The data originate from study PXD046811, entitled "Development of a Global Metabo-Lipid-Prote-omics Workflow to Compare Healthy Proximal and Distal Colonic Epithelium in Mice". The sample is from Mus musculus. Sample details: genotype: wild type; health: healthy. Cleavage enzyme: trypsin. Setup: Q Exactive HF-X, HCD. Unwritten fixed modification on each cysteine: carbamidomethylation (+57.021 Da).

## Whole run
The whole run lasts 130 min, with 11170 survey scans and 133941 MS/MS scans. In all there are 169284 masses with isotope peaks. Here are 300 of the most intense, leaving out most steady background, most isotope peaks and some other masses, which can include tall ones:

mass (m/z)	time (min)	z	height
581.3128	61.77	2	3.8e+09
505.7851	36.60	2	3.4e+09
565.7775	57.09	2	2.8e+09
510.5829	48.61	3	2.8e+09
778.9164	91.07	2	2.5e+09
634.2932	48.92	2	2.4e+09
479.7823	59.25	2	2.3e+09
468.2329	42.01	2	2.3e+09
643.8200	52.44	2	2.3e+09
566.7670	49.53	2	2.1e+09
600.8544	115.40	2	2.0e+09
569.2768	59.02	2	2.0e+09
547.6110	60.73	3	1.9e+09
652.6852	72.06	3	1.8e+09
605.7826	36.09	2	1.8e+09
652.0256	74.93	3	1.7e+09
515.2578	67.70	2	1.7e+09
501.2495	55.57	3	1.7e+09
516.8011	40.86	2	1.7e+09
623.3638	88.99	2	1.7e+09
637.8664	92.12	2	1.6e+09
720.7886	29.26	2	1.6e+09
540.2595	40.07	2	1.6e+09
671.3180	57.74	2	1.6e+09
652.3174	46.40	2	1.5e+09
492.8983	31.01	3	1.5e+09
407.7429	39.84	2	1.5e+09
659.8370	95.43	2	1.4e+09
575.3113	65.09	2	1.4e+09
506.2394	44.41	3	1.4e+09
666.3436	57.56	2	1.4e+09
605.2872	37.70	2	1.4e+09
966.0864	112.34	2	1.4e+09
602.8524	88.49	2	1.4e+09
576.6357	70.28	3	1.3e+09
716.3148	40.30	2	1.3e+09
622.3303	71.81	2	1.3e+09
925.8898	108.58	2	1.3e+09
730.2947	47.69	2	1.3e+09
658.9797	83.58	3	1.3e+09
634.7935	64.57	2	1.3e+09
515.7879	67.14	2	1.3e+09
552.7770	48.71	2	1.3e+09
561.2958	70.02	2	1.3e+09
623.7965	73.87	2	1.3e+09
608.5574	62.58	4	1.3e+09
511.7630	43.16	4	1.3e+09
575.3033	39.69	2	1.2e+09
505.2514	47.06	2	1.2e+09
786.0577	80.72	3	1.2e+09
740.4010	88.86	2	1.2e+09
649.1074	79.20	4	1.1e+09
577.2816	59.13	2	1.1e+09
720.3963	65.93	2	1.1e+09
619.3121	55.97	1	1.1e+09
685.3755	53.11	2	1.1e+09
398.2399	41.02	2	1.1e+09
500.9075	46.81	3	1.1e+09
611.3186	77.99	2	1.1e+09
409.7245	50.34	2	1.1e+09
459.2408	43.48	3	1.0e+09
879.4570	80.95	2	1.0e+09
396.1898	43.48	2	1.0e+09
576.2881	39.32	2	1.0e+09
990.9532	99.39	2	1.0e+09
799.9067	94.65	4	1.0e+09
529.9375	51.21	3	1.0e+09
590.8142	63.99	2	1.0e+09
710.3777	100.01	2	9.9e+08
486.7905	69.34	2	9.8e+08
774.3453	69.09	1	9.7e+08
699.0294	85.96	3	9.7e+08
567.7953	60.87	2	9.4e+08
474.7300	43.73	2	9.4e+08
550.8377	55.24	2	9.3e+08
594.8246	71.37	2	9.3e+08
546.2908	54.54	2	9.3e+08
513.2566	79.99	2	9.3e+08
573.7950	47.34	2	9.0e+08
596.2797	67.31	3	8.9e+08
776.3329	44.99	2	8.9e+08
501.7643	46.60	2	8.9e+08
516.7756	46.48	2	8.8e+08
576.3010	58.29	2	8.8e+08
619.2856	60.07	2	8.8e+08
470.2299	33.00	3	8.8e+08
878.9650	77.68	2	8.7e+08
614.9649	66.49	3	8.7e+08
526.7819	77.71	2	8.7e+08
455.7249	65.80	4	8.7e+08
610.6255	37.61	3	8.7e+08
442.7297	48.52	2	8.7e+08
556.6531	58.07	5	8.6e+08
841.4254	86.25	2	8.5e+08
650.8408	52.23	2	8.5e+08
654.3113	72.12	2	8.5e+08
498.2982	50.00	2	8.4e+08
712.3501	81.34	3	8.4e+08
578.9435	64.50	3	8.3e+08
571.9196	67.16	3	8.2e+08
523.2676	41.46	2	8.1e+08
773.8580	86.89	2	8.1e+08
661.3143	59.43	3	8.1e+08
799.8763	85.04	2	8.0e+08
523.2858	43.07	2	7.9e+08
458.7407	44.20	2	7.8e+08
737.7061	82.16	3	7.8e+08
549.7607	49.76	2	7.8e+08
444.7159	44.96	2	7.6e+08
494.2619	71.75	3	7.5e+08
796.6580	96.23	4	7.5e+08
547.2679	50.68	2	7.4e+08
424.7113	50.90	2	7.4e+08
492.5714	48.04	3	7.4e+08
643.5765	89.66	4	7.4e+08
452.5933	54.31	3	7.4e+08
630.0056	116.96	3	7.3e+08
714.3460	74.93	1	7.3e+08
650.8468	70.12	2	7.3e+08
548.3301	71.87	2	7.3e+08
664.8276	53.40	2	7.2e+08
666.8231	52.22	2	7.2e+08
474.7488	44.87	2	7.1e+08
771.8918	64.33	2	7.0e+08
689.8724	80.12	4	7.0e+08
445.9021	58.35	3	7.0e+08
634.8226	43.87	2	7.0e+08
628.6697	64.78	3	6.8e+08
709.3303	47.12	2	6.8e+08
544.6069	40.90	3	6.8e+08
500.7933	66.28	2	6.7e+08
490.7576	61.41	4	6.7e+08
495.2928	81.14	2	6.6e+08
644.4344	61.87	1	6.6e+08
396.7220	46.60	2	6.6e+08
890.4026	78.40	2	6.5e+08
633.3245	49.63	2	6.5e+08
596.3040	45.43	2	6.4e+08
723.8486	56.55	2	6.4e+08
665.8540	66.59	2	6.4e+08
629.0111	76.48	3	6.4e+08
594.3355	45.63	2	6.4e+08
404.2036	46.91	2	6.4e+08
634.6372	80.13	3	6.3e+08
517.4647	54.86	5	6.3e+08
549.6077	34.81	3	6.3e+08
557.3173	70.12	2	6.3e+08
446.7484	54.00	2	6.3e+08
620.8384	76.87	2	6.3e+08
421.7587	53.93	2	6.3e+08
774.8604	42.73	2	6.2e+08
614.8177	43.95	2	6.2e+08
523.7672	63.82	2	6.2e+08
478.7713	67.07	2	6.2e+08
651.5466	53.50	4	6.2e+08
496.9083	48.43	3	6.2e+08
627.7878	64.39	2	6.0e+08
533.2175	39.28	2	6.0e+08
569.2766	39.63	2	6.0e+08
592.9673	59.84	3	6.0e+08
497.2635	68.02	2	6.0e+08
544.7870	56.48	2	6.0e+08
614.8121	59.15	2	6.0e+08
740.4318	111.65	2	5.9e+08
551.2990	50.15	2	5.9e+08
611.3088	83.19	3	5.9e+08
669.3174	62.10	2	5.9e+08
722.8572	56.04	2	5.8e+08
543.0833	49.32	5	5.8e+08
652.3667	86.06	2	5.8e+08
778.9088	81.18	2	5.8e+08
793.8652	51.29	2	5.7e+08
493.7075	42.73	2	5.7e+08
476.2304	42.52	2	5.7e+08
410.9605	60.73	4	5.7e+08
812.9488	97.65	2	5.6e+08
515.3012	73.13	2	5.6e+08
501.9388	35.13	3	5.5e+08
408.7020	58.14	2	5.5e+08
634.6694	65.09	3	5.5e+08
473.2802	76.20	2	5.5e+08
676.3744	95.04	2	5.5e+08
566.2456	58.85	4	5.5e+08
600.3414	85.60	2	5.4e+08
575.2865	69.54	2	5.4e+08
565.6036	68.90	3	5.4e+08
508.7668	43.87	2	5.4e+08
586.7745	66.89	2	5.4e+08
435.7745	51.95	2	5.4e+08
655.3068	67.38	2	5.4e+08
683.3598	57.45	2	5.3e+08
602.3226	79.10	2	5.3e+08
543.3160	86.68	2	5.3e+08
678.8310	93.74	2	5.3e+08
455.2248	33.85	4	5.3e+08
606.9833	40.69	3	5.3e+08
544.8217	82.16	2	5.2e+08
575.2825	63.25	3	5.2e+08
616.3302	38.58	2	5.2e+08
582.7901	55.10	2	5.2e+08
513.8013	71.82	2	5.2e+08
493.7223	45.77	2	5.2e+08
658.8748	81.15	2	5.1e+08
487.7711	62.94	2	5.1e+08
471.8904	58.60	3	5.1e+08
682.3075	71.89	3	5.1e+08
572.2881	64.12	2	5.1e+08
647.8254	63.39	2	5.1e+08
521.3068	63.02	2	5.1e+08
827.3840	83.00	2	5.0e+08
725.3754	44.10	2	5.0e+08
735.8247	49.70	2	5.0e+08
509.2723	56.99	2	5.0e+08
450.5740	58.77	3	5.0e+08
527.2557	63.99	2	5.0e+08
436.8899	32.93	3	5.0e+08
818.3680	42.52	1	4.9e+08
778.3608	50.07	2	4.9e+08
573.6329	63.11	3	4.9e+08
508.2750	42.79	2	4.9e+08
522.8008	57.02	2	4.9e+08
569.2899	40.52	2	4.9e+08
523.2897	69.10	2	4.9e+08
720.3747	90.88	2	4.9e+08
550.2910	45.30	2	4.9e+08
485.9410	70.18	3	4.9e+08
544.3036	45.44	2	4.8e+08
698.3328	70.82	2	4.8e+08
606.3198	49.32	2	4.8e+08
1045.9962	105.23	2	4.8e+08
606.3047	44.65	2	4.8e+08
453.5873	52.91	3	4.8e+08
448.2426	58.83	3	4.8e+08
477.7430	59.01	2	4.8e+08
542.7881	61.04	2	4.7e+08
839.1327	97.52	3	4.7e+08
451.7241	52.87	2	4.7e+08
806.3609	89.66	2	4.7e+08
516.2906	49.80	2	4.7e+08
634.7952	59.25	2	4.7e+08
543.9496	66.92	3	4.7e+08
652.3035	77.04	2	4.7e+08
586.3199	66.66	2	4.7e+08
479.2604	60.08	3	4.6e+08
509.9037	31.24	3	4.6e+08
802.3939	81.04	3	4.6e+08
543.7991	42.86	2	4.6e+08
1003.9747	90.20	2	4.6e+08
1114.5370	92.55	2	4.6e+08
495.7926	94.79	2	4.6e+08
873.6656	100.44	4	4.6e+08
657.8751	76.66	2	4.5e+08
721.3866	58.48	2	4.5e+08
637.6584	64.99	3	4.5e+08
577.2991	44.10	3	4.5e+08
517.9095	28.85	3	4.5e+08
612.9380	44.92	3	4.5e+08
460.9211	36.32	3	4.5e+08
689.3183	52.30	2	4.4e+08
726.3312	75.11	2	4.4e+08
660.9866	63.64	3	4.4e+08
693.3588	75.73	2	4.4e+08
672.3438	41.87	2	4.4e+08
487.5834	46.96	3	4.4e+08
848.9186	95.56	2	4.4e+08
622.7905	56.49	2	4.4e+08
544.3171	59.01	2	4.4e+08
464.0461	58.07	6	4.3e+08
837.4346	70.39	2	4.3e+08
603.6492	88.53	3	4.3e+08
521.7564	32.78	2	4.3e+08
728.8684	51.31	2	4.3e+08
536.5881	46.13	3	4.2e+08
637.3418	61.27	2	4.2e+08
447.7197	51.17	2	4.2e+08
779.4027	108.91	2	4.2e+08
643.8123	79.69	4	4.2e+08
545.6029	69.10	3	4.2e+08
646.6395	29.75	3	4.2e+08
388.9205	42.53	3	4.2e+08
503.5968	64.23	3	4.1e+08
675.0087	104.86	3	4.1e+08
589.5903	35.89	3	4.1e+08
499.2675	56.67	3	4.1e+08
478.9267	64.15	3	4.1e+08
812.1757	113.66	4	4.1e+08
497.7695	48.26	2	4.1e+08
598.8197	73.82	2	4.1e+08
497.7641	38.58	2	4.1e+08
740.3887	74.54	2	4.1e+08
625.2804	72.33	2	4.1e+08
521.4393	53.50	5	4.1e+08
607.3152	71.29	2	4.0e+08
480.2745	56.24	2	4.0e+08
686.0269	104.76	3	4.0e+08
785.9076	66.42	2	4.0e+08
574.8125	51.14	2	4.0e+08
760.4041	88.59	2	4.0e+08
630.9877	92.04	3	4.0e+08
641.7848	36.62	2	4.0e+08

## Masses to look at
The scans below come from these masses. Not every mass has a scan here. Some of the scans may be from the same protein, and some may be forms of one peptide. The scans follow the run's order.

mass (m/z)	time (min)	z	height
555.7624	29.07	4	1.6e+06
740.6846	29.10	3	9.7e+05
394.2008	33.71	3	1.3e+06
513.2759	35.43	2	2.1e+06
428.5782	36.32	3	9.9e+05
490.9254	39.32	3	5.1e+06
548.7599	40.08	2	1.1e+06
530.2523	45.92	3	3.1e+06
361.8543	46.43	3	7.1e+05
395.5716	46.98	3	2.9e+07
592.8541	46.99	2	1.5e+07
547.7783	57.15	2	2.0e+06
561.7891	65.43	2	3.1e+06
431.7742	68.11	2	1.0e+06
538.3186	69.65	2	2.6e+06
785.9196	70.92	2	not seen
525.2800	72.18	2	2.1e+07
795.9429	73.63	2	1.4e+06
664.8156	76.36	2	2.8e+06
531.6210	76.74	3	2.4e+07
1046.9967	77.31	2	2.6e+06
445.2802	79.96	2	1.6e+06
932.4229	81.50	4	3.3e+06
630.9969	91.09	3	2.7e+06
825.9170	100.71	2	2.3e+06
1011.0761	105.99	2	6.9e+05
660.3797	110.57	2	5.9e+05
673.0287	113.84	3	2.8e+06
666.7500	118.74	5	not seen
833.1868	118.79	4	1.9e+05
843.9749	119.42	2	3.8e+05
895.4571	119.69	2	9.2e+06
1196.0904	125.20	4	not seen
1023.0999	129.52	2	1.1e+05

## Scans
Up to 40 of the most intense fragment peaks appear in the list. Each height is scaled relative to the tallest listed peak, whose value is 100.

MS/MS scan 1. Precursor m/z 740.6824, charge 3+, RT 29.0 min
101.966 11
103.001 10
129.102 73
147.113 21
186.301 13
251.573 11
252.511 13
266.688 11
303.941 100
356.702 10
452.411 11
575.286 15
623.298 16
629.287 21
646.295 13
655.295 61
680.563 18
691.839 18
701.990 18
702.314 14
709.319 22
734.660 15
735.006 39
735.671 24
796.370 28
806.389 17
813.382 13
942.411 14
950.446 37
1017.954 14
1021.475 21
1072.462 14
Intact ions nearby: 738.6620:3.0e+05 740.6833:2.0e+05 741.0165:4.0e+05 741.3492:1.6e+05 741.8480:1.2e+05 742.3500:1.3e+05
Peptide: KGEGDAAPSEEKAGSAETESAAK, probable, 90%
Source protein: Neuromodulin (Gap43, P06837)
Peak annotations: [(129.102, "y1-H2O"), (147.113, "y1"), (575.286, "y12^2"), (629.287, "b7"), (655.295, "b14-H2O^2"), (709.319, "b8-NH3"), (735.006, "precursor-NH3^3"), (796.370, "y16^2"), (806.389, "y8"), (813.382, "b9"), (942.411, "b10"), (950.446, "y10"), (1017.954, "y21^2"), (1021.475, "y11")]

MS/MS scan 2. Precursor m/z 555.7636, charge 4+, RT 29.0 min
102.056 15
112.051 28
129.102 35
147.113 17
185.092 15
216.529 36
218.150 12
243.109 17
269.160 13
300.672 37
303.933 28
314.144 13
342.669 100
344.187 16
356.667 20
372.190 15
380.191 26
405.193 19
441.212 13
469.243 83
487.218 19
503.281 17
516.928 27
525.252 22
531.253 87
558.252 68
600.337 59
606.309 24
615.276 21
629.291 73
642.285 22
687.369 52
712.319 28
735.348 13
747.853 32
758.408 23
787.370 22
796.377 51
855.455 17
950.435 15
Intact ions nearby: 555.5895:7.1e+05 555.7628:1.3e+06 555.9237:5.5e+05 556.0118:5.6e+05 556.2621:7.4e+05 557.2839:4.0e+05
The same neutral mass as scan 1, at another charge and at about the same time. The peaks in common include that scan's b7, y1, y10 and y16^2.
Peptide: KGEGDAAPSEEKAGSAETESAAK, probable, 90%
Source protein: Neuromodulin (Gap43, P06837)
Peak annotations: [(102.056, "E immonium"), (129.102, "y1-H2O"), (147.113, "y1"), (218.150, "y2"), (372.190, "b4"), (487.218, "b5"), (531.253, "y16^3"), (558.252, "b6"), (606.309, "y6"), (629.291, "b7"), (735.348, "y7"), (747.853, "y15^2"), (787.370, "y16-H2O^2"), (796.377, "y16^2"), (950.435, "y10")]

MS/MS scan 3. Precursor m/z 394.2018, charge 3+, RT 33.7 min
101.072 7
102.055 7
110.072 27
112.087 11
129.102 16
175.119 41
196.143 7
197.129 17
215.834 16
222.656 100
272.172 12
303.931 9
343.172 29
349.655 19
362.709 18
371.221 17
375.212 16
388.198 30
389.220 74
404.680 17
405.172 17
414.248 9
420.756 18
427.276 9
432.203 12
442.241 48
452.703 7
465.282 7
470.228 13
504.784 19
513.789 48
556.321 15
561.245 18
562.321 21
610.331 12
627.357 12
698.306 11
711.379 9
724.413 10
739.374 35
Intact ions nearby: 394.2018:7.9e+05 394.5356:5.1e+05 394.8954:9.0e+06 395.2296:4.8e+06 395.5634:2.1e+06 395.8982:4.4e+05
Peptide: QLLQHECPR, secure, 99%
Source protein: E3 ubiquitin-protein ligase ZNF598 (Znf598, Q80YR4)
Peak annotations: [(101.072, "a1"), (102.055, "E immonium"), (110.072, "H immonium"), (112.087, "R-NH3 immonium"), (175.119, "y1"), (272.172, "y2"), (349.655, "y5^2"), (388.198, "precursor-H2O^3"), (404.680, "y6-H2O^2"), (405.172, "y6-NH3^2"), (432.203, "y3"), (465.282, "b4-H2O"), (470.228, "y7^2"), (561.245, "y4"), (698.306, "y5")]

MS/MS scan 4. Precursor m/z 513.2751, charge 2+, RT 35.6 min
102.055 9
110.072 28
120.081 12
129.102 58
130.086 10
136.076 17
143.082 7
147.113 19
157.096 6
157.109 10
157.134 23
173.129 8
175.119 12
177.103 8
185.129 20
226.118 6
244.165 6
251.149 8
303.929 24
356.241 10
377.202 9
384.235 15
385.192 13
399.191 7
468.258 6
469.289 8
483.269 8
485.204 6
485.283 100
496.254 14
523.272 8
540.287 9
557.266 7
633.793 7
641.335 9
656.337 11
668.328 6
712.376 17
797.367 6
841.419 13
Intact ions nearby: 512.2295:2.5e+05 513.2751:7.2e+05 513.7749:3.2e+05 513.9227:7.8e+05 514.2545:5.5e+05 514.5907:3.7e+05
Peptide: ALEATGPGGPR, secure, 99%
Source protein: Centrosomal protein of 131 kDa (Cep131, Q62036)
Peak annotations: [(102.055, "E immonium"), (157.109, "y1-H2O"), (157.134, "a2"), (175.119, "y1"), (185.129, "b2"), (483.269, "y5"), (540.287, "y6"), (641.335, "y7"), (712.376, "y8"), (841.419, "y9")]

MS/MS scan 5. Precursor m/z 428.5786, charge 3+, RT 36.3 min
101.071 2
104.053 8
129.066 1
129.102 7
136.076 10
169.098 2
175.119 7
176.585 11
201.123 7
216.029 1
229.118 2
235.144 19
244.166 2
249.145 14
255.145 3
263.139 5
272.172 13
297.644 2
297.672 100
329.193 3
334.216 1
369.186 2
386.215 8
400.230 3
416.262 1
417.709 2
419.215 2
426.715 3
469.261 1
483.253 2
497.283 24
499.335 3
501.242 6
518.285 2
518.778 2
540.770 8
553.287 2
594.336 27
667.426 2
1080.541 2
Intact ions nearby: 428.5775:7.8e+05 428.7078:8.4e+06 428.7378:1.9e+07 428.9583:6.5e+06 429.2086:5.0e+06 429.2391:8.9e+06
Peptide: KKALEATGPGGPR via the M+2 peak, probable, 85% / another sequence or form, outside chance, 15%
Source protein: Centrosomal protein of 131 kDa (Cep131, Q62036)
Peak annotations: [(129.102, "b2^2"), (175.119, "y1"), (255.145, "y2-NH3"), (272.172, "y2"), (329.193, "y3"), (369.186, "y4-NH3"), (386.215, "y4")]

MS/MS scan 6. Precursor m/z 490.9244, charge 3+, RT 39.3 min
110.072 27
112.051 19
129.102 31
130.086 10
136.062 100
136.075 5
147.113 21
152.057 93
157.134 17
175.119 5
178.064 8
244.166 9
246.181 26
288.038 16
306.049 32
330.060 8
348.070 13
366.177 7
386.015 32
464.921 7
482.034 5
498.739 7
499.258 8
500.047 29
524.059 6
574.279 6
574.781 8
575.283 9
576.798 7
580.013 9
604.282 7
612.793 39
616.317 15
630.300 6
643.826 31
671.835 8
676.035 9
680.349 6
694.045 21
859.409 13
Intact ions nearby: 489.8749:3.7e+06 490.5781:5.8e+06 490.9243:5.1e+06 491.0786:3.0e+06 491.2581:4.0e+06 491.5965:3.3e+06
Peptide: VRENMTQHLDVK via the M+1 peak, probable, 90%
Peak annotations: [(110.072, "H immonium"), (129.102, "y1-H2O"), (130.086, "y1-NH3"), (147.113, "y1"), (246.181, "y2"), (366.177, "b6^2"), (498.739, "b8^2"), (499.258, "b4"), (604.282, "b10-NH3^2"), (612.793, "b10^2"), (630.300, "b5"), (859.409, "b7")]

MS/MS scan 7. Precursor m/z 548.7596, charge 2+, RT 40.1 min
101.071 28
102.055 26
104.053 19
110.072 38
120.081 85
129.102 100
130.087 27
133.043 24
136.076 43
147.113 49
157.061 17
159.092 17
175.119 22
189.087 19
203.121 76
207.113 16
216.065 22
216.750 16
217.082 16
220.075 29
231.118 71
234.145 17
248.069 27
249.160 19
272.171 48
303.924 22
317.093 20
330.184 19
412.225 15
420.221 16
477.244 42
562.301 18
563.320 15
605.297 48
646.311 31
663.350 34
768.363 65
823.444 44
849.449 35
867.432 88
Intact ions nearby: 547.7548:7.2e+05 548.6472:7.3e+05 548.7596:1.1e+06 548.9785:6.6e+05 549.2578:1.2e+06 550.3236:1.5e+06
Peptide: CSSVTGVMQK, probable, 90%
Source protein: TBC1 domain family member 4 (Tbc1d4, Q8BYJ6)
Peak annotations: [(101.071, "Q immonium"), (104.053, "M immonium"), (129.102, "y1-H2O"), (130.087, "y1-NH3"), (133.043, "a1"), (147.113, "y1"), (220.075, "a2"), (248.069, "b2"), (317.093, "b3-H2O"), (562.301, "y5"), (663.350, "y6"), (849.449, "y8")]
Likely co-fragmented peptide: MVVYQGGTSR (2+, m/z 549.28): y1 175.119, b2 231.118, b3 330.184, y4 420.221, y5 477.244, y6 605.297, y7 768.363, y8 867.432

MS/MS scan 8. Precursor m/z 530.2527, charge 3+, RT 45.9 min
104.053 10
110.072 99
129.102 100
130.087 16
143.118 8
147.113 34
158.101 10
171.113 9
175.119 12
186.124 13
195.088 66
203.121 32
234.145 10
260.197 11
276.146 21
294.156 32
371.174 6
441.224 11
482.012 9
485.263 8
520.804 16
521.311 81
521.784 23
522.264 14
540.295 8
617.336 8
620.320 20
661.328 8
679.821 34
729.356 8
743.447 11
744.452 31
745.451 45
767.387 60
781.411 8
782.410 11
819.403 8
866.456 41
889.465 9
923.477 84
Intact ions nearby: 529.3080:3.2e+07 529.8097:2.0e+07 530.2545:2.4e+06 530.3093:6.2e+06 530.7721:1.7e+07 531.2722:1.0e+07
Peptide: MVSGAYRQEFGESK, probable, 90%
Source protein: Methylmalonyl-CoA mutase, mitochondrial (Mmut, P16332)
Peak annotations: [(104.053, "M immonium"), (129.102, "y1-H2O"), (130.087, "y1-NH3"), (147.113, "y1"), (203.121, "a2"), (234.145, "y2"), (679.821, "y12^2"), (729.356, "y13^2")]
Likely co-fragmented peptide: HGVFVGSAMR (2+, m/z 530.77): y1 175.119, b2 195.088, b3 294.156, b4 441.224, b5 540.295, y6 620.320, y7 767.387, y8 866.456, y9 923.477

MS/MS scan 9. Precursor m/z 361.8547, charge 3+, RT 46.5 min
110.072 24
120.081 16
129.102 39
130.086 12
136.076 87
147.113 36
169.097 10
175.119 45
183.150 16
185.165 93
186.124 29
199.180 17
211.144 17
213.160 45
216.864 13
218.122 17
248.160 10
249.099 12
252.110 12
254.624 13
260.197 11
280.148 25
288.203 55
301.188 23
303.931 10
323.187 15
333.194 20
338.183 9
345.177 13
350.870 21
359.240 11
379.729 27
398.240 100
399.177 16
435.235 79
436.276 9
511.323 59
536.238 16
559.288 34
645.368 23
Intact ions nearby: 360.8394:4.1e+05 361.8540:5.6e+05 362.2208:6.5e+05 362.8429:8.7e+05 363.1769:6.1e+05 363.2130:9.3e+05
Peptide: NHFHLPYR, secure, 99%
Source protein: Zinc finger CCCH-type antiviral protein 1 (Zc3hav1, Q3UPF5)
Peak annotations: [(110.072, "H immonium"), (120.081, "F immonium"), (136.076, "Y immonium"), (175.119, "y1"), (218.122, "y3^2"), (252.110, "b2"), (338.183, "y2"), (399.177, "b3"), (435.235, "y3"), (536.238, "b4")]

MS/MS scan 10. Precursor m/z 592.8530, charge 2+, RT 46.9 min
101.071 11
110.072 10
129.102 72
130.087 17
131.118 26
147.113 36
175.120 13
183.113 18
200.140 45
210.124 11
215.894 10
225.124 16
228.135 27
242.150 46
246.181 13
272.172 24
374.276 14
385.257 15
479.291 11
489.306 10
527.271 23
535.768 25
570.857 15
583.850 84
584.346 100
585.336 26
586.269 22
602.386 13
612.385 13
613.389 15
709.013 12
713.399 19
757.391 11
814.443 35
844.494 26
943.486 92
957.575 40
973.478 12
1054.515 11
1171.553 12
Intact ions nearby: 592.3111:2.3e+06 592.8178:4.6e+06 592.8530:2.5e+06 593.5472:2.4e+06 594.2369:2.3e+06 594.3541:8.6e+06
Peptide: QVLNQIDKVK, secure, 99%
Source protein: Alpha-2-HS-glycoprotein (Ahsg, P29699)
Peak annotations: [(101.071, "a1"), (129.102, "y1-H2O"), (130.087, "y1-NH3"), (147.113, "y1"), (200.140, "a2"), (210.124, "b2-H2O"), (228.135, "b2"), (242.150, "internal-QI"), (246.181, "y2"), (374.276, "y3"), (479.291, "y8^2"), (489.306, "y4"), (583.850, "precursor-H2O^2"), (584.346, "precursor-NH3^2"), (602.386, "y5"), (844.494, "y7"), (957.575, "y8")]

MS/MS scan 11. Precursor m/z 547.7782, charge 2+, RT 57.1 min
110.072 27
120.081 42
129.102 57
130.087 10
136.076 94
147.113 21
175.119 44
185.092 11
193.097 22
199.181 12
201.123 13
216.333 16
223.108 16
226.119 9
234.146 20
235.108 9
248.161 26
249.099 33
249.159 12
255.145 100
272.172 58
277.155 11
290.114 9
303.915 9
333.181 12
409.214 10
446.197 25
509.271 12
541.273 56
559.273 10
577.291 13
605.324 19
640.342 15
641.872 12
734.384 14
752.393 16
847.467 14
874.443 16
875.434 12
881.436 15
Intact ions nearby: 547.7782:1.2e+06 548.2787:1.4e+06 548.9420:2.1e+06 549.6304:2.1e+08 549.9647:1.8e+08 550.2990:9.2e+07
Peptide: VNEFTLESR, secure, 99%
Source protein: Synaptopodin (Synpo, Q8CC35)
Peak annotations: [(120.081, "F immonium"), (175.119, "y1"), (605.324, "y5"), (734.384, "y6-H2O"), (752.393, "y6"), (881.436, "y7")]

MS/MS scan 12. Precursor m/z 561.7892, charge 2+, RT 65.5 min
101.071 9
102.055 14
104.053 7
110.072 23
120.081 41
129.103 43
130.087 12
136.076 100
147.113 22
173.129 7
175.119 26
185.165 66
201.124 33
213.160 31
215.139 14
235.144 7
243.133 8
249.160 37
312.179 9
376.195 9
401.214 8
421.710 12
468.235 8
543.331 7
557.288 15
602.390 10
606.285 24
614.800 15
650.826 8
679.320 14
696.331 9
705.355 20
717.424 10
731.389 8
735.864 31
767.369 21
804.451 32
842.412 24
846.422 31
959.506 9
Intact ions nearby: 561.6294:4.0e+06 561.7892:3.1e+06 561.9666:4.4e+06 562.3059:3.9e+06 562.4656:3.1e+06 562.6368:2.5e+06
Peptide: YLDNDELLK, probable, 90%
Source protein: E3 ubiquitin-protein ligase ZNF598 (Znf598, Q80YR4)
Peak annotations: [(102.055, "E immonium"), (129.103, "y1-H2O"), (130.087, "y1-NH3"), (136.076, "Y immonium"), (147.113, "y1"), (249.160, "a2"), (731.389, "y6"), (846.422, "y7"), (959.506, "y8")]

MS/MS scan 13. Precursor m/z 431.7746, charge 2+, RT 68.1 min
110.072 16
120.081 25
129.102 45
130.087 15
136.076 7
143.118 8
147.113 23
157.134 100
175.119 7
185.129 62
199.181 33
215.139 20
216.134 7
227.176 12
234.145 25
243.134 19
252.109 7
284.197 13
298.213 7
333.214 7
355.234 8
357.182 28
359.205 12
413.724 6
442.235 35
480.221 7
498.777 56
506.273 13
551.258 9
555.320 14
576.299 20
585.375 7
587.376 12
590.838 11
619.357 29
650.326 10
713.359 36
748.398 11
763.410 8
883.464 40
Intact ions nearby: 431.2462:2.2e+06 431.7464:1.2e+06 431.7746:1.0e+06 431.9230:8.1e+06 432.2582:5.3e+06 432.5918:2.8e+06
Peptide: FKLDVLK, probable, 90%
Source protein: TBC1 domain family member 4 (Tbc1d4, Q8BYJ6)
Peak annotations: [(120.081, "F immonium"), (129.102, "y1-H2O"), (130.087, "y1-NH3"), (147.113, "y1"), (587.376, "y5")]
Likely co-fragmented peptide: LAILGIHNEVSK (3+, m/z 431.92): b2 185.129, y2 234.145, b3 298.213, y3 333.214, y5 576.299, y6 713.359, y8 883.464

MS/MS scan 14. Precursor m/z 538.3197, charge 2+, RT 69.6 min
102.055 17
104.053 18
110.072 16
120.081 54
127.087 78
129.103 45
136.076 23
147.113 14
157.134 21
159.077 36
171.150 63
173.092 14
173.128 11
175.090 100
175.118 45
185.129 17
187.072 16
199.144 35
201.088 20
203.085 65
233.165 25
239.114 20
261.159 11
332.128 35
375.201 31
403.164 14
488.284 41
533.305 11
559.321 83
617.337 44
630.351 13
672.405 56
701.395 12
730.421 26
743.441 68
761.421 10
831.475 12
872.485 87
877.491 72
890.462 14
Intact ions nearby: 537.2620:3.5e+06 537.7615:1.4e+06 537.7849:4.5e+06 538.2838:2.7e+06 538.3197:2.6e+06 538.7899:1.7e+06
Peptide: VVFLNTQVR, secure, 99%
Source protein: Carboxypeptidase N subunit 2 (Cpn2, Q9DBB9)
Peak annotations: [(120.081, "F immonium"), (171.150, "a2"), (175.118, "y1"), (199.144, "b2"), (375.201, "internal-FLN"), (617.337, "y5"), (730.421, "y6"), (877.491, "y7")]

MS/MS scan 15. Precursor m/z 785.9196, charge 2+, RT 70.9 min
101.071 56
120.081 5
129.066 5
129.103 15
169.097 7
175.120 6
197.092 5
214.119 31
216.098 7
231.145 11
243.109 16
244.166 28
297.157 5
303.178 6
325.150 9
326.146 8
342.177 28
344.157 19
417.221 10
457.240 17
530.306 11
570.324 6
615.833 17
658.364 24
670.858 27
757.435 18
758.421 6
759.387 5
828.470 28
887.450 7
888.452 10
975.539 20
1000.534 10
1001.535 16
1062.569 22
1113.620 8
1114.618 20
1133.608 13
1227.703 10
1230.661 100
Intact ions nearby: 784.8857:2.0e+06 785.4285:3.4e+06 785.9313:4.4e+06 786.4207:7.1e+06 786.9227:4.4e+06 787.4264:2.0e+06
Peptide: NTQIIIQEESGIPK via the M+1 peak, favoured, 80% / another sequence or form, outside chance, 20%
Source protein: Methylmalonyl-CoA mutase, mitochondrial (Mmut, P16332), if the peptide is right
Peak annotations: [(101.071, "Q immonium"), (129.103, "y1-H2O"), (216.098, "b2"), (244.166, "y2"), (326.146, "b3-H2O"), (344.157, "b3"), (457.240, "b4"), (570.324, "b5"), (759.387, "y7"), (887.450, "y8"), (888.452, "y8 13C"), (1000.534, "y9"), (1001.535, "y9 13C"), (1113.620, "y10"), (1114.618, "y10 13C")]

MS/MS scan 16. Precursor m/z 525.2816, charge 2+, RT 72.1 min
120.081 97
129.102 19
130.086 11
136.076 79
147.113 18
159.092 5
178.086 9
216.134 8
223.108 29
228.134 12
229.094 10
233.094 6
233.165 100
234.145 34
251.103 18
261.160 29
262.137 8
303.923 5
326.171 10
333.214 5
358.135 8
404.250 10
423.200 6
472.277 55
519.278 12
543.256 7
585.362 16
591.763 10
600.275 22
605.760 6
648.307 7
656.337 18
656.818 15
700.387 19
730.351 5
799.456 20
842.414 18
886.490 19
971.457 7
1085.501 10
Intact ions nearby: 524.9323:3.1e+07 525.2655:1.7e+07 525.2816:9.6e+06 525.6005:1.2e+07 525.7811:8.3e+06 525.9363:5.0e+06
Peptide: YSVDIPLDK, secure, 99%
Source protein: Large ribosomal subunit protein eL27 (Rpl27, P61358)
Peak annotations: [(129.102, "y1-H2O"), (130.086, "y1-NH3"), (136.076, "Y immonium"), (147.113, "y1"), (223.108, "a2"), (233.094, "b2-H2O"), (251.103, "b2"), (262.137, "y2"), (326.171, "internal-DIP"), (472.277, "y4"), (585.362, "y5"), (700.387, "y6"), (799.456, "y7"), (886.490, "y8")]

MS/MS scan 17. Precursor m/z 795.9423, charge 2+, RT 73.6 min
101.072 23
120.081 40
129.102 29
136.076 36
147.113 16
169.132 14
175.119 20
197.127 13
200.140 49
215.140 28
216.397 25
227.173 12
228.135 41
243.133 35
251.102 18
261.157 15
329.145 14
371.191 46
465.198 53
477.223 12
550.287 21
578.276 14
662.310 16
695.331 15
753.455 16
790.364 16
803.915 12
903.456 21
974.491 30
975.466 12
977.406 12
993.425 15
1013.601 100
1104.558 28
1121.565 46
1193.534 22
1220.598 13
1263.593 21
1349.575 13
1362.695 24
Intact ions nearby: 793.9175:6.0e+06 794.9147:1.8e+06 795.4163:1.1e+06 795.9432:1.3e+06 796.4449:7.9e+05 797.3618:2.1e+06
Relative to scan 16, the neutral mass is about 541.32 Da heavier. The peaks in common include that scan's b2 and y1. Moved by the same mass: that scan's y4 to 1013.601 (y9 here).
Peptide: YSVDIPLDKTVVNK, probable, 90%
Source protein: Large ribosomal subunit protein eL27 (Rpl27, P61358)
Peak annotations: [(129.102, "y1-H2O"), (136.076, "Y immonium"), (147.113, "y1"), (251.102, "b2"), (261.157, "y2"), (465.198, "b4"), (550.287, "a5"), (578.276, "b5"), (903.456, "b8"), (1013.601, "y9")]

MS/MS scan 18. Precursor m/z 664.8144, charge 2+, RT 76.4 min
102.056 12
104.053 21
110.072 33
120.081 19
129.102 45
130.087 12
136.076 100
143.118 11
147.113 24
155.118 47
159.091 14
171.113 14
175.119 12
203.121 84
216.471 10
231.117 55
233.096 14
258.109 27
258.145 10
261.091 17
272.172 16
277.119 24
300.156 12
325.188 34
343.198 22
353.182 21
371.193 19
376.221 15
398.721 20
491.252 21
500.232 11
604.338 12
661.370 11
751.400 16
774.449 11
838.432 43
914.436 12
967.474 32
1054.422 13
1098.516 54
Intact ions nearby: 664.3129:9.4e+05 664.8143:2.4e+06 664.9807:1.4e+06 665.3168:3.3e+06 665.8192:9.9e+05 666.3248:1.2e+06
Peptide: VMMESFIDTQK, secure, 99%
Source protein: DNA replication licensing factor MCM2 (Mcm2, P97310)
Peak annotations: [(102.056, "E immonium"), (104.053, "M immonium"), (120.081, "F immonium"), (129.102, "y1-H2O"), (130.087, "y1-NH3"), (147.113, "y1"), (203.121, "a2"), (231.117, "b2"), (233.096, "internal-ME-CO"), (258.145, "y2-NH3"), (261.091, "internal-ME"), (376.221, "y3"), (491.252, "y4"), (604.338, "y5"), (751.400, "y6"), (838.432, "y7"), (967.474, "y8"), (1098.516, "y9")]

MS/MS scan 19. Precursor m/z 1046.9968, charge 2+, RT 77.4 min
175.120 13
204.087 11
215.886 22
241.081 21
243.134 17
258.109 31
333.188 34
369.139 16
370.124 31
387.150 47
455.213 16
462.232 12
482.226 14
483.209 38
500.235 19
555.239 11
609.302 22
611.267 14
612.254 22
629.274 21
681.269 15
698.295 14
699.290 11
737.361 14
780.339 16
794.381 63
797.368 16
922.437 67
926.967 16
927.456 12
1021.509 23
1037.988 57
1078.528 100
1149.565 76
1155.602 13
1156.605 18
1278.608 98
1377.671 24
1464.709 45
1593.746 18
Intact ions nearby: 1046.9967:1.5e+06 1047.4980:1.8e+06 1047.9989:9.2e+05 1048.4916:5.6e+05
Peptide: QEELESVEAGVQGGAFEGTR, secure, 99%
Source protein: EH domain-containing protein 2 (Ehd2, Q8BH64)
Peak annotations: [(175.120, "y1"), (241.081, "b2-NH3"), (243.134, "internal-EL"), (258.109, "b2"), (333.188, "y3"), (369.139, "b3-H2O"), (370.124, "b3-NH3"), (387.150, "b3"), (462.232, "y4"), (482.226, "b4-H2O"), (483.209, "b4-NH3"), (500.235, "b4"), (609.302, "y5"), (611.267, "b5-H2O"), (612.254, "b5-NH3"), (629.274, "b5"), (698.295, "b6-H2O"), (699.290, "b6-NH3"), (737.361, "y7"), (794.381, "y8"), (922.437, "y9"), (1021.509, "y10"), (1037.988, "precursor-H2O^2"), (1078.528, "y11"), (1149.565, "y12"), (1278.608, "y13"), (1377.671, "y14"), (1464.709, "y15"), (1593.746, "y16")]

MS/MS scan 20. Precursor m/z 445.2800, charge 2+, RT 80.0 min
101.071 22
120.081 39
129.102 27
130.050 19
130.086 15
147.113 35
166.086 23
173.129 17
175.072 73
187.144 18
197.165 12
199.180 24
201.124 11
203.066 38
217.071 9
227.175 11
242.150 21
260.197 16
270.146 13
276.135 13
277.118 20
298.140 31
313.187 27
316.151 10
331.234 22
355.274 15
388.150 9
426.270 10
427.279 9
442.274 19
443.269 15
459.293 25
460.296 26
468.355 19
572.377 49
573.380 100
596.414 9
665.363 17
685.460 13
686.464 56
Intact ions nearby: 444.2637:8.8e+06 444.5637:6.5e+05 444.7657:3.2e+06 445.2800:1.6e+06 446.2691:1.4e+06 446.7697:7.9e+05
Peptide: KLILQQF, probable, 90%
Source protein: DNA replication licensing factor MCM2 (Mcm2, P97310)
Peak annotations: [(101.071, "Q immonium"), (120.081, "F immonium"), (166.086, "y1"), (276.135, "y2-H2O"), (277.118, "y2-NH3"), (355.274, "b3"), (468.355, "b4"), (596.414, "b5")]
Likely co-fragmented peptide: DSLLQALK (2+, m/z 444.26): y1 147.113, b2 203.066, y2 260.197, b3 316.151, y3 331.234, y4 459.293, y5 572.377, y6 685.460

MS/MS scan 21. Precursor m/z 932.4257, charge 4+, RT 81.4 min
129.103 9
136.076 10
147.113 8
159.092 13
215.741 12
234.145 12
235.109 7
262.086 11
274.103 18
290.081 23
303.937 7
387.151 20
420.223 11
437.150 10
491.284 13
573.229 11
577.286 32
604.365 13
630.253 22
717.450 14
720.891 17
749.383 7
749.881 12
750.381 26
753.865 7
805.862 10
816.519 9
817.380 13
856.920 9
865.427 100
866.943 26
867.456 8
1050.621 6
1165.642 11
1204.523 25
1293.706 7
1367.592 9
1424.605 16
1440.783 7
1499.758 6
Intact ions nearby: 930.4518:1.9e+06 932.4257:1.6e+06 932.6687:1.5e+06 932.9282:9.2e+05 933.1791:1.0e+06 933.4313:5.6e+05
Peptide: no reliable match

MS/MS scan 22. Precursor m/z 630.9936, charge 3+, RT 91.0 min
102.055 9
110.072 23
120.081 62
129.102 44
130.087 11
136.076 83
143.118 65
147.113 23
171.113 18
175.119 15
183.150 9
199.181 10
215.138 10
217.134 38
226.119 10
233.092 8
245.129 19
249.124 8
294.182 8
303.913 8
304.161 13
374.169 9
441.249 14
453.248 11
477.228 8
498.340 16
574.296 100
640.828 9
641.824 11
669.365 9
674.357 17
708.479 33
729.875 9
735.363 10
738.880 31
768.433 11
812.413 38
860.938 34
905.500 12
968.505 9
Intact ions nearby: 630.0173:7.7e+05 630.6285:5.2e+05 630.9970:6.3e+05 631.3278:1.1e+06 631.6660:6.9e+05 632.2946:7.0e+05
Peptide: GLPFEAENKHVIDFFK, probable, 90%
Source protein: RNA-binding protein 12 (Rbm12, Q8R4X3)
Peak annotations: [(102.055, "E immonium"), (110.072, "H immonium"), (120.081, "F immonium"), (129.102, "y1-H2O"), (130.087, "y1-NH3"), (143.118, "a2"), (147.113, "y1"), (171.113, "b2"), (217.134, "internal-PF-CO"), (245.129, "internal-PF"), (294.182, "y2"), (374.169, "internal-PFE"), (441.249, "y3"), (453.248, "y7^2"), (574.296, "y14^3"), (669.365, "y5"), (674.357, "y11^2"), (729.875, "y12-H2O^2"), (738.880, "y12^2"), (768.433, "y6"), (812.413, "y13^2"), (860.938, "y14^2")]

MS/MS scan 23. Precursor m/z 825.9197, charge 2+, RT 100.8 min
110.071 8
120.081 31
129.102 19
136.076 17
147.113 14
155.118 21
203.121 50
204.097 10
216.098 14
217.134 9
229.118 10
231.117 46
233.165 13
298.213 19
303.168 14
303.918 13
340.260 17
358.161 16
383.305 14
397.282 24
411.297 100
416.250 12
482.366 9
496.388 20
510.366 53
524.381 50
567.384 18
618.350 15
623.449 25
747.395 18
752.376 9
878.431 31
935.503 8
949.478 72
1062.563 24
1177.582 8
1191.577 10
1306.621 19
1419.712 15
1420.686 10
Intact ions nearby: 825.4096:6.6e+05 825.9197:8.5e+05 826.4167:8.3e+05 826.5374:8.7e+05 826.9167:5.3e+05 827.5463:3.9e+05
Peptide: FPTQDLPTFIQMGR, probable, 90%
Source protein: Pantothenate kinase 3 (Pank3, Q8R2W9)
Peak annotations: [(120.081, "F immonium"), (217.134, "a2"), (752.376, "y13^2"), (949.478, "y8"), (1062.563, "y9"), (1177.582, "y10")]

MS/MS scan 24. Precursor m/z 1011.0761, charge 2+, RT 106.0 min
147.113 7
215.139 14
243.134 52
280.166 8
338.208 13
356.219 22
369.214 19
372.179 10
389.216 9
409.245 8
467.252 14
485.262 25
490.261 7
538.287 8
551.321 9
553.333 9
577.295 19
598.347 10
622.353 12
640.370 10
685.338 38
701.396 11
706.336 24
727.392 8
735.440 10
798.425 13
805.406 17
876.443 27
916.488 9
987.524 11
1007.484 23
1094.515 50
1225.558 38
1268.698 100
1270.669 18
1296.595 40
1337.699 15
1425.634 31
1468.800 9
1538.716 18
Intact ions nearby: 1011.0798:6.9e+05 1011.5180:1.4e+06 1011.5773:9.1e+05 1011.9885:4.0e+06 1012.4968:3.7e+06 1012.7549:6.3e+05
Peptide: ALPSLASLPALASQPALASSR, probable, 90%
Source protein: TBC1 domain family member 4 (Tbc1d4, Q8BYJ6)
Peak annotations: [(369.214, "b4"), (485.262, "y10-H2O^2"), (553.333, "b6"), (622.353, "b7-H2O"), (640.370, "b7"), (701.396, "y7"), (735.440, "b8-H2O"), (916.488, "y9"), (987.524, "y10"), (1268.698, "y13"), (1468.800, "y15")]
Likely co-fragmented peptide: ELLELEAMSMAVESTGNAK (2+, m/z 1012.00): y1 147.113, b2 243.134, b3 356.219, y4 389.216, y5 490.261, y6 577.295, b5 598.347, y7 706.336, b6 727.392, b7 798.425, y8 805.406, y9 876.443, y10 1007.484, y11 1094.515, y12 1225.558, y13 1296.595, y14 1425.634, y15 1538.716

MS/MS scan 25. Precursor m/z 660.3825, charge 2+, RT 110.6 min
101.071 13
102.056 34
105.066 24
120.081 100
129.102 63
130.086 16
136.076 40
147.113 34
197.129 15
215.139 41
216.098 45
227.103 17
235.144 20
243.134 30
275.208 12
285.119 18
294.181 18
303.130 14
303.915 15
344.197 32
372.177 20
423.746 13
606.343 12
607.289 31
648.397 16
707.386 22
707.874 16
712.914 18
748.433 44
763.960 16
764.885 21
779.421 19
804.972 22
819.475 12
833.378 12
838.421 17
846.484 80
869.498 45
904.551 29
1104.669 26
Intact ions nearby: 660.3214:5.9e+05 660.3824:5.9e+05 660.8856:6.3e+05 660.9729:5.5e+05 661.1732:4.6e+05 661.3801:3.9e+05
Peptide: SQSLGLIDIFVK, probable, 90%
Source protein: InaD-like protein (Patj, Q63ZW7)
Peak annotations: [(101.071, "Q immonium"), (120.081, "F immonium"), (129.102, "y1-H2O"), (130.086, "y1-NH3"), (147.113, "y1"), (216.098, "b2"), (285.119, "b3-H2O"), (303.130, "b3"), (904.551, "y8"), (1104.669, "y10")]

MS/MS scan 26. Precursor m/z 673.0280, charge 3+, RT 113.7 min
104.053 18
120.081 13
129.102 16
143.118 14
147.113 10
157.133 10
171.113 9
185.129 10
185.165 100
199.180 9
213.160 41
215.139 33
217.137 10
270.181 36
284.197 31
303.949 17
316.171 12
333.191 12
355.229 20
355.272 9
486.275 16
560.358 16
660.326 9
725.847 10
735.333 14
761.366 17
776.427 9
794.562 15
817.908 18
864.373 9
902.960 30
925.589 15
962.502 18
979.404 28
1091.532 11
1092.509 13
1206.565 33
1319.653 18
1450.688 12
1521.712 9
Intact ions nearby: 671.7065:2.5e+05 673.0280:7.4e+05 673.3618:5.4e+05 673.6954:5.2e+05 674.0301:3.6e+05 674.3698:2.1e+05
Peptide: VKVLGILAMIDEGETDWK, probable, 90%
Source protein: Inorganic pyrophosphatase (Ppa1, Q9D819)
Peak annotations: [(104.053, "M immonium"), (129.102, "y1-H2O"), (147.113, "y1"), (316.171, "y2-NH3"), (333.191, "y2"), (735.333, "y6"), (776.427, "b15-H2O^2"), (794.562, "b8"), (864.373, "y7"), (925.589, "b9"), (979.404, "y8")]

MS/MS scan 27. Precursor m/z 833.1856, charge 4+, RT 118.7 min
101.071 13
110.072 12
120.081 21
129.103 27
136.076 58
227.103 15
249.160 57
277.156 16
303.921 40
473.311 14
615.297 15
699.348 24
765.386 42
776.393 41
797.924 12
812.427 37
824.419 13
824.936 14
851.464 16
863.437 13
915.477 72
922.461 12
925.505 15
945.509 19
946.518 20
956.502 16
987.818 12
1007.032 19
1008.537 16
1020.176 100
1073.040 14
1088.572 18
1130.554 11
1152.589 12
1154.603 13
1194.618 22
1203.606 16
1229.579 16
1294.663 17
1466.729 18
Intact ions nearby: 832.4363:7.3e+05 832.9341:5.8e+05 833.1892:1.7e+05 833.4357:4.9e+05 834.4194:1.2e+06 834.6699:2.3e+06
Peptide: GRDLEQILTQYTAFVKPAFEEFCLPTKK, probable, 90%
Source protein: Uridine-cytidine kinase 1 (Uck1, P52623)
Peak annotations: [(101.071, "Q immonium"), (120.081, "F immonium"), (129.103, "y1-H2O"), (136.076, "Y immonium"), (473.311, "y4"), (699.348, "b6"), (797.924, "y13^2"), (812.427, "b7"), (925.505, "b8"), (956.502, "y16^2"), (1007.032, "y17^2"), (1008.537, "b9-H2O"), (1088.572, "y18^2"), (1152.589, "y19^2"), (1154.603, "b10"), (1194.618, "y20-NH3^2"), (1466.729, "y12")]

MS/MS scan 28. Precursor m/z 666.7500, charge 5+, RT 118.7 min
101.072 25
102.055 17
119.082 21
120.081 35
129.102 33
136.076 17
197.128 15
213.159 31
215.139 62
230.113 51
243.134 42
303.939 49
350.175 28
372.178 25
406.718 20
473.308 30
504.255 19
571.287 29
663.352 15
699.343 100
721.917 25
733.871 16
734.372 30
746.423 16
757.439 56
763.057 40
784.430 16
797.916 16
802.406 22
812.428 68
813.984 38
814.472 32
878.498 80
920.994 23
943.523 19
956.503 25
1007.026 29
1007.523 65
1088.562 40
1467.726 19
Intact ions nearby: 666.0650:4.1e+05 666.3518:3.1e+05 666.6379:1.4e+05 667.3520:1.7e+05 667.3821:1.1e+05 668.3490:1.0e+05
The same neutral mass as scan 27, in a different charge state and at about the same time. Shared peaks include that scan's b6, b7, y4, y13^2, y16^2, y17^2 and y18^2.
Peptide: GRDLEQILTQYTAFVKPAFEEFCLPTKK, probable, 90%
Source protein: Uridine-cytidine kinase 1 (Uck1, P52623)
Peak annotations: [(101.072, "Q immonium"), (102.055, "E immonium"), (120.081, "F immonium"), (129.102, "y1-H2O"), (136.076, "Y immonium"), (197.128, "internal-LT-H2O"), (215.139, "internal-LT"), (230.113, "internal-TQ"), (243.134, "internal-LE"), (350.175, "b6^2"), (406.718, "b7^2"), (473.308, "y4"), (571.287, "b5"), (663.352, "precursor-NH3^5"), (699.343, "b6"), (733.871, "y12^2"), (746.423, "y6"), (784.430, "a7"), (797.916, "y13^2"), (802.406, "y20^3"), (812.428, "b7"), (920.994, "y15^2"), (956.503, "y16^2"), (1007.026, "y17^2"), (1007.523, "y17^2 13C"), (1088.562, "y18^2")]

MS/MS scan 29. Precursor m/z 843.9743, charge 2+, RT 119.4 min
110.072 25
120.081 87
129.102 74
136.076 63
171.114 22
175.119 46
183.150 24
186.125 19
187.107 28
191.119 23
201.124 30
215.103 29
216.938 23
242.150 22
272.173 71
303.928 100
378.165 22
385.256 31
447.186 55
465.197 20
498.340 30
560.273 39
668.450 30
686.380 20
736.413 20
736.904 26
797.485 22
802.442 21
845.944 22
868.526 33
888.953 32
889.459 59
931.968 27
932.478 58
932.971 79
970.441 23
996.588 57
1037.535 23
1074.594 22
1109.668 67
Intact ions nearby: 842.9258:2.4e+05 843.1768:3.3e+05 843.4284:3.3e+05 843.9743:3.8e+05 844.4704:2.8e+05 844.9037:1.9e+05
Peptide: DVYSILQAEGILLPR, secure, 99%
Source protein: Inositol hexakisphosphate and diphosphoinositol-pentakisphosphate kinase 2 (Ppip5k2, Q6ZQB6)
Peak annotations: [(136.076, "Y immonium"), (171.114, "internal-GI"), (175.119, "y1"), (187.107, "a2"), (201.124, "internal-SI"), (215.103, "b2"), (242.150, "internal-LQ"), (272.173, "y2"), (378.165, "b3"), (385.256, "y3"), (447.186, "b4-H2O"), (465.197, "b4"), (498.340, "y4"), (560.273, "b5-H2O"), (668.450, "y6"), (797.485, "y7"), (868.526, "y8"), (996.588, "y9"), (1109.668, "y10")]

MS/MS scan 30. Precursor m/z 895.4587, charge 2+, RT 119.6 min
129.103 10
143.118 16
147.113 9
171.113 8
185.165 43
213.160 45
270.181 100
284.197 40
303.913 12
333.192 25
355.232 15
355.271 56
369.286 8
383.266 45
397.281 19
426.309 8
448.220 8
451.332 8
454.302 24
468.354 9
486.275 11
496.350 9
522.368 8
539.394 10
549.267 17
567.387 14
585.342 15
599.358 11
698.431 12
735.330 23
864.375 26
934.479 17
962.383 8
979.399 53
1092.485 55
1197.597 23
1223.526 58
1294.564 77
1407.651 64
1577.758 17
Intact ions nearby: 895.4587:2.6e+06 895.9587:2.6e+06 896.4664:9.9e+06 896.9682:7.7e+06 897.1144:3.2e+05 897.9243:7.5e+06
Relative to scan 26, the neutral mass is about 227.16 Da lighter. The peaks in common include that scan's y1, y2, y6, y7 and y8. Shifted by that mass: that scan's b9 to 698.431 (b7 here).
Peptide: VLGILAMIDEGETDWK, secure, 99%
Source protein: Inorganic pyrophosphatase (Ppa1, Q9D819)
Peak annotations: [(129.103, "y1-H2O"), (143.118, "internal-LG-CO"), (147.113, "y1"), (171.113, "internal-LG"), (185.165, "a2"), (213.160, "b2"), (270.181, "b3"), (284.197, "internal-LGI"), (333.192, "y2"), (355.232, "internal-GILA"), (355.271, "a4"), (383.266, "b4"), (397.281, "internal-LGIL"), (448.220, "y3"), (468.354, "a5"), (496.350, "b5"), (539.394, "a6"), (549.267, "y4"), (567.387, "b6"), (698.431, "b7"), (735.330, "y6"), (864.375, "y7"), (962.383, "y8-NH3"), (979.399, "y8"), (1092.485, "y9"), (1223.526, "y10"), (1294.564, "y11"), (1407.651, "y12"), (1577.758, "y14")]

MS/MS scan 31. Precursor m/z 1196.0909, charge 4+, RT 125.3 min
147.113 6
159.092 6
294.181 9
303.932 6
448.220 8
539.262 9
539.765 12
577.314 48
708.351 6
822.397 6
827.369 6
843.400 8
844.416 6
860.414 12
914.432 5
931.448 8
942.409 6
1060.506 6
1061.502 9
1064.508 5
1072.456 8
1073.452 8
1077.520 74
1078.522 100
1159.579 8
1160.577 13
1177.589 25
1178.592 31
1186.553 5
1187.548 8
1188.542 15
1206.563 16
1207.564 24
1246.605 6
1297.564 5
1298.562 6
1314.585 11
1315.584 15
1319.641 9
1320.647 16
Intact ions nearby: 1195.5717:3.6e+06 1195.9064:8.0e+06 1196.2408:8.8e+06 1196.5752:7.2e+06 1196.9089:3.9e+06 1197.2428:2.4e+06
Peptide: none found

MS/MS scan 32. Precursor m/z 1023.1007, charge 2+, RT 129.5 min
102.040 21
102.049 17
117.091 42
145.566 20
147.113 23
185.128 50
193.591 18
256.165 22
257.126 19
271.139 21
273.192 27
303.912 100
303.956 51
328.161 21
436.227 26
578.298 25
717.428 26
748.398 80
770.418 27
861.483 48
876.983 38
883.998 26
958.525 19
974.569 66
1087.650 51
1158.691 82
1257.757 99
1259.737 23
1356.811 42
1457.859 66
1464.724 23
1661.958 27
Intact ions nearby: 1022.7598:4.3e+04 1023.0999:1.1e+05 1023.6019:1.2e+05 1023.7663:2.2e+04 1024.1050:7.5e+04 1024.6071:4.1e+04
Peptide: IAAQGFTVVAILLGLAASAMK, secure, 99%
Source protein: HIG1 domain family member 2A (Higd2a, Q9CQJ1)
Peak annotations: [(147.113, "y1"), (185.128, "b2"), (256.165, "b3"), (257.126, "internal-AQG"), (271.139, "internal-AAQ"), (328.161, "internal-AAQG"), (436.227, "y4"), (578.298, "y6"), (748.398, "y8"), (770.418, "b8-H2O"), (861.483, "y9"), (958.525, "b10"), (974.569, "y10"), (1087.650, "y11"), (1158.691, "y12"), (1257.757, "y13"), (1356.811, "y14"), (1457.859, "y15"), (1661.958, "y17")]

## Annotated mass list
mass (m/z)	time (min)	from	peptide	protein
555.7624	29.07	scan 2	KGEGDAAPSEEKAGSAETESAAK	Gap43
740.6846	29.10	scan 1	KGEGDAAPSEEKAGSAETESAAK	Gap43
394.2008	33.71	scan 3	QLLQHECPR	Znf598
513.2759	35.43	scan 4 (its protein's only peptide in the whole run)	ALEATGPGGPR	Cep131 (rests on one peptide)
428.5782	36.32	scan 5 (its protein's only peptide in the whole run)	KKALEATGPGGPR via the M+2 peak	Cep131 (rests on one peptide)
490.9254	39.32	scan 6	VRENMTQHLDVK via the M+1 peak	-
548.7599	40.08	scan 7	CSSVTGVMQK	Tbc1d4
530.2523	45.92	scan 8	MVSGAYRQEFGESK	Mmut
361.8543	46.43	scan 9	NHFHLPYR	Zc3hav1
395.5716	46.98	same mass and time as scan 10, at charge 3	QVLNQIDKVK	Ahsg
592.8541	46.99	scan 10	QVLNQIDKVK	Ahsg
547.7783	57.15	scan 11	VNEFTLESR	Synpo
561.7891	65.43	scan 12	YLDNDELLK	Znf598
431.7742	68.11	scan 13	FKLDVLK	Tbc1d4
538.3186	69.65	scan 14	VVFLNTQVR	Cpn2
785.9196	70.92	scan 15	NTQIIIQEESGIPK via the M+1 peak (uncertain)	Mmut, if the peptide is right
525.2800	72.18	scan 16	YSVDIPLDK	Rpl27
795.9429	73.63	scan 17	YSVDIPLDKTVVNK	Rpl27
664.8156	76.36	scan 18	VMMESFIDTQK	Mcm2
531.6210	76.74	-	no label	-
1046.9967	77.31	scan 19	QEELESVEAGVQGGAFEGTR	Ehd2
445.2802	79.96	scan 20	KLILQQF	Mcm2
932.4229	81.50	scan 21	no label	-
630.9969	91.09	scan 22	GLPFEAENKHVIDFFK	Rbm12
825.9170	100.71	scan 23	FPTQDLPTFIQMGR	Pank3
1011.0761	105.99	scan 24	ALPSLASLPALASQPALASSR	Tbc1d4
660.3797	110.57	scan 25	SQSLGLIDIFVK	Patj
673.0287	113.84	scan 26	VKVLGILAMIDEGETDWK	Ppa1
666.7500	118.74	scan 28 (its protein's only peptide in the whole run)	GRDLEQILTQYTAFVKPAFEEFCLPTKK	Uck1 (rests on one peptide)
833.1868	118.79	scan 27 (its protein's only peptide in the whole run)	GRDLEQILTQYTAFVKPAFEEFCLPTKK	Uck1 (rests on one peptide)
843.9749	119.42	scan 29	DVYSILQAEGILLPR	Ppip5k2
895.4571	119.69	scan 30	VLGILAMIDEGETDWK	Ppa1
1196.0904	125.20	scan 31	no label	-
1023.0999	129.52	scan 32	IAAQGFTVVAILLGLAASAMK	Higd2a

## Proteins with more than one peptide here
- Scans 3 and 12: 2 peptides of E3 ubiquitin-protein ligase ZNF598 (Znf598, Q80YR4). These scans cover residues 111-119 and 194-202 of its 908 residues.
- Scans 4 and 5: 2 peptides of Centrosomal protein of 131 kDa (Cep131, Q62036). These scans cover residues 56-68 of its 1060 residues.
- Scans 7, 13 and 24: 3 peptides of TBC1 domain family member 4 (Tbc1d4, Q8BYJ6). These scans cover residues 279-299, 322-331 and 561-567 of its 1307 residues.
- Scans 16 and 17: 2 peptides of Large ribosomal subunit protein eL27 (Rpl27, P61358). These scans cover residues 85-98 of its 136 residues.
- Scans 18 and 20: 2 peptides of DNA replication licensing factor MCM2 (Mcm2, P97310). These scans cover residues 797-807 and 898-904 of its 904 residues.
- Scans 26 and 30: 2 peptides of Inorganic pyrophosphatase (Ppa1, Q9D819). These scans cover residues 138-155 of its 289 residues.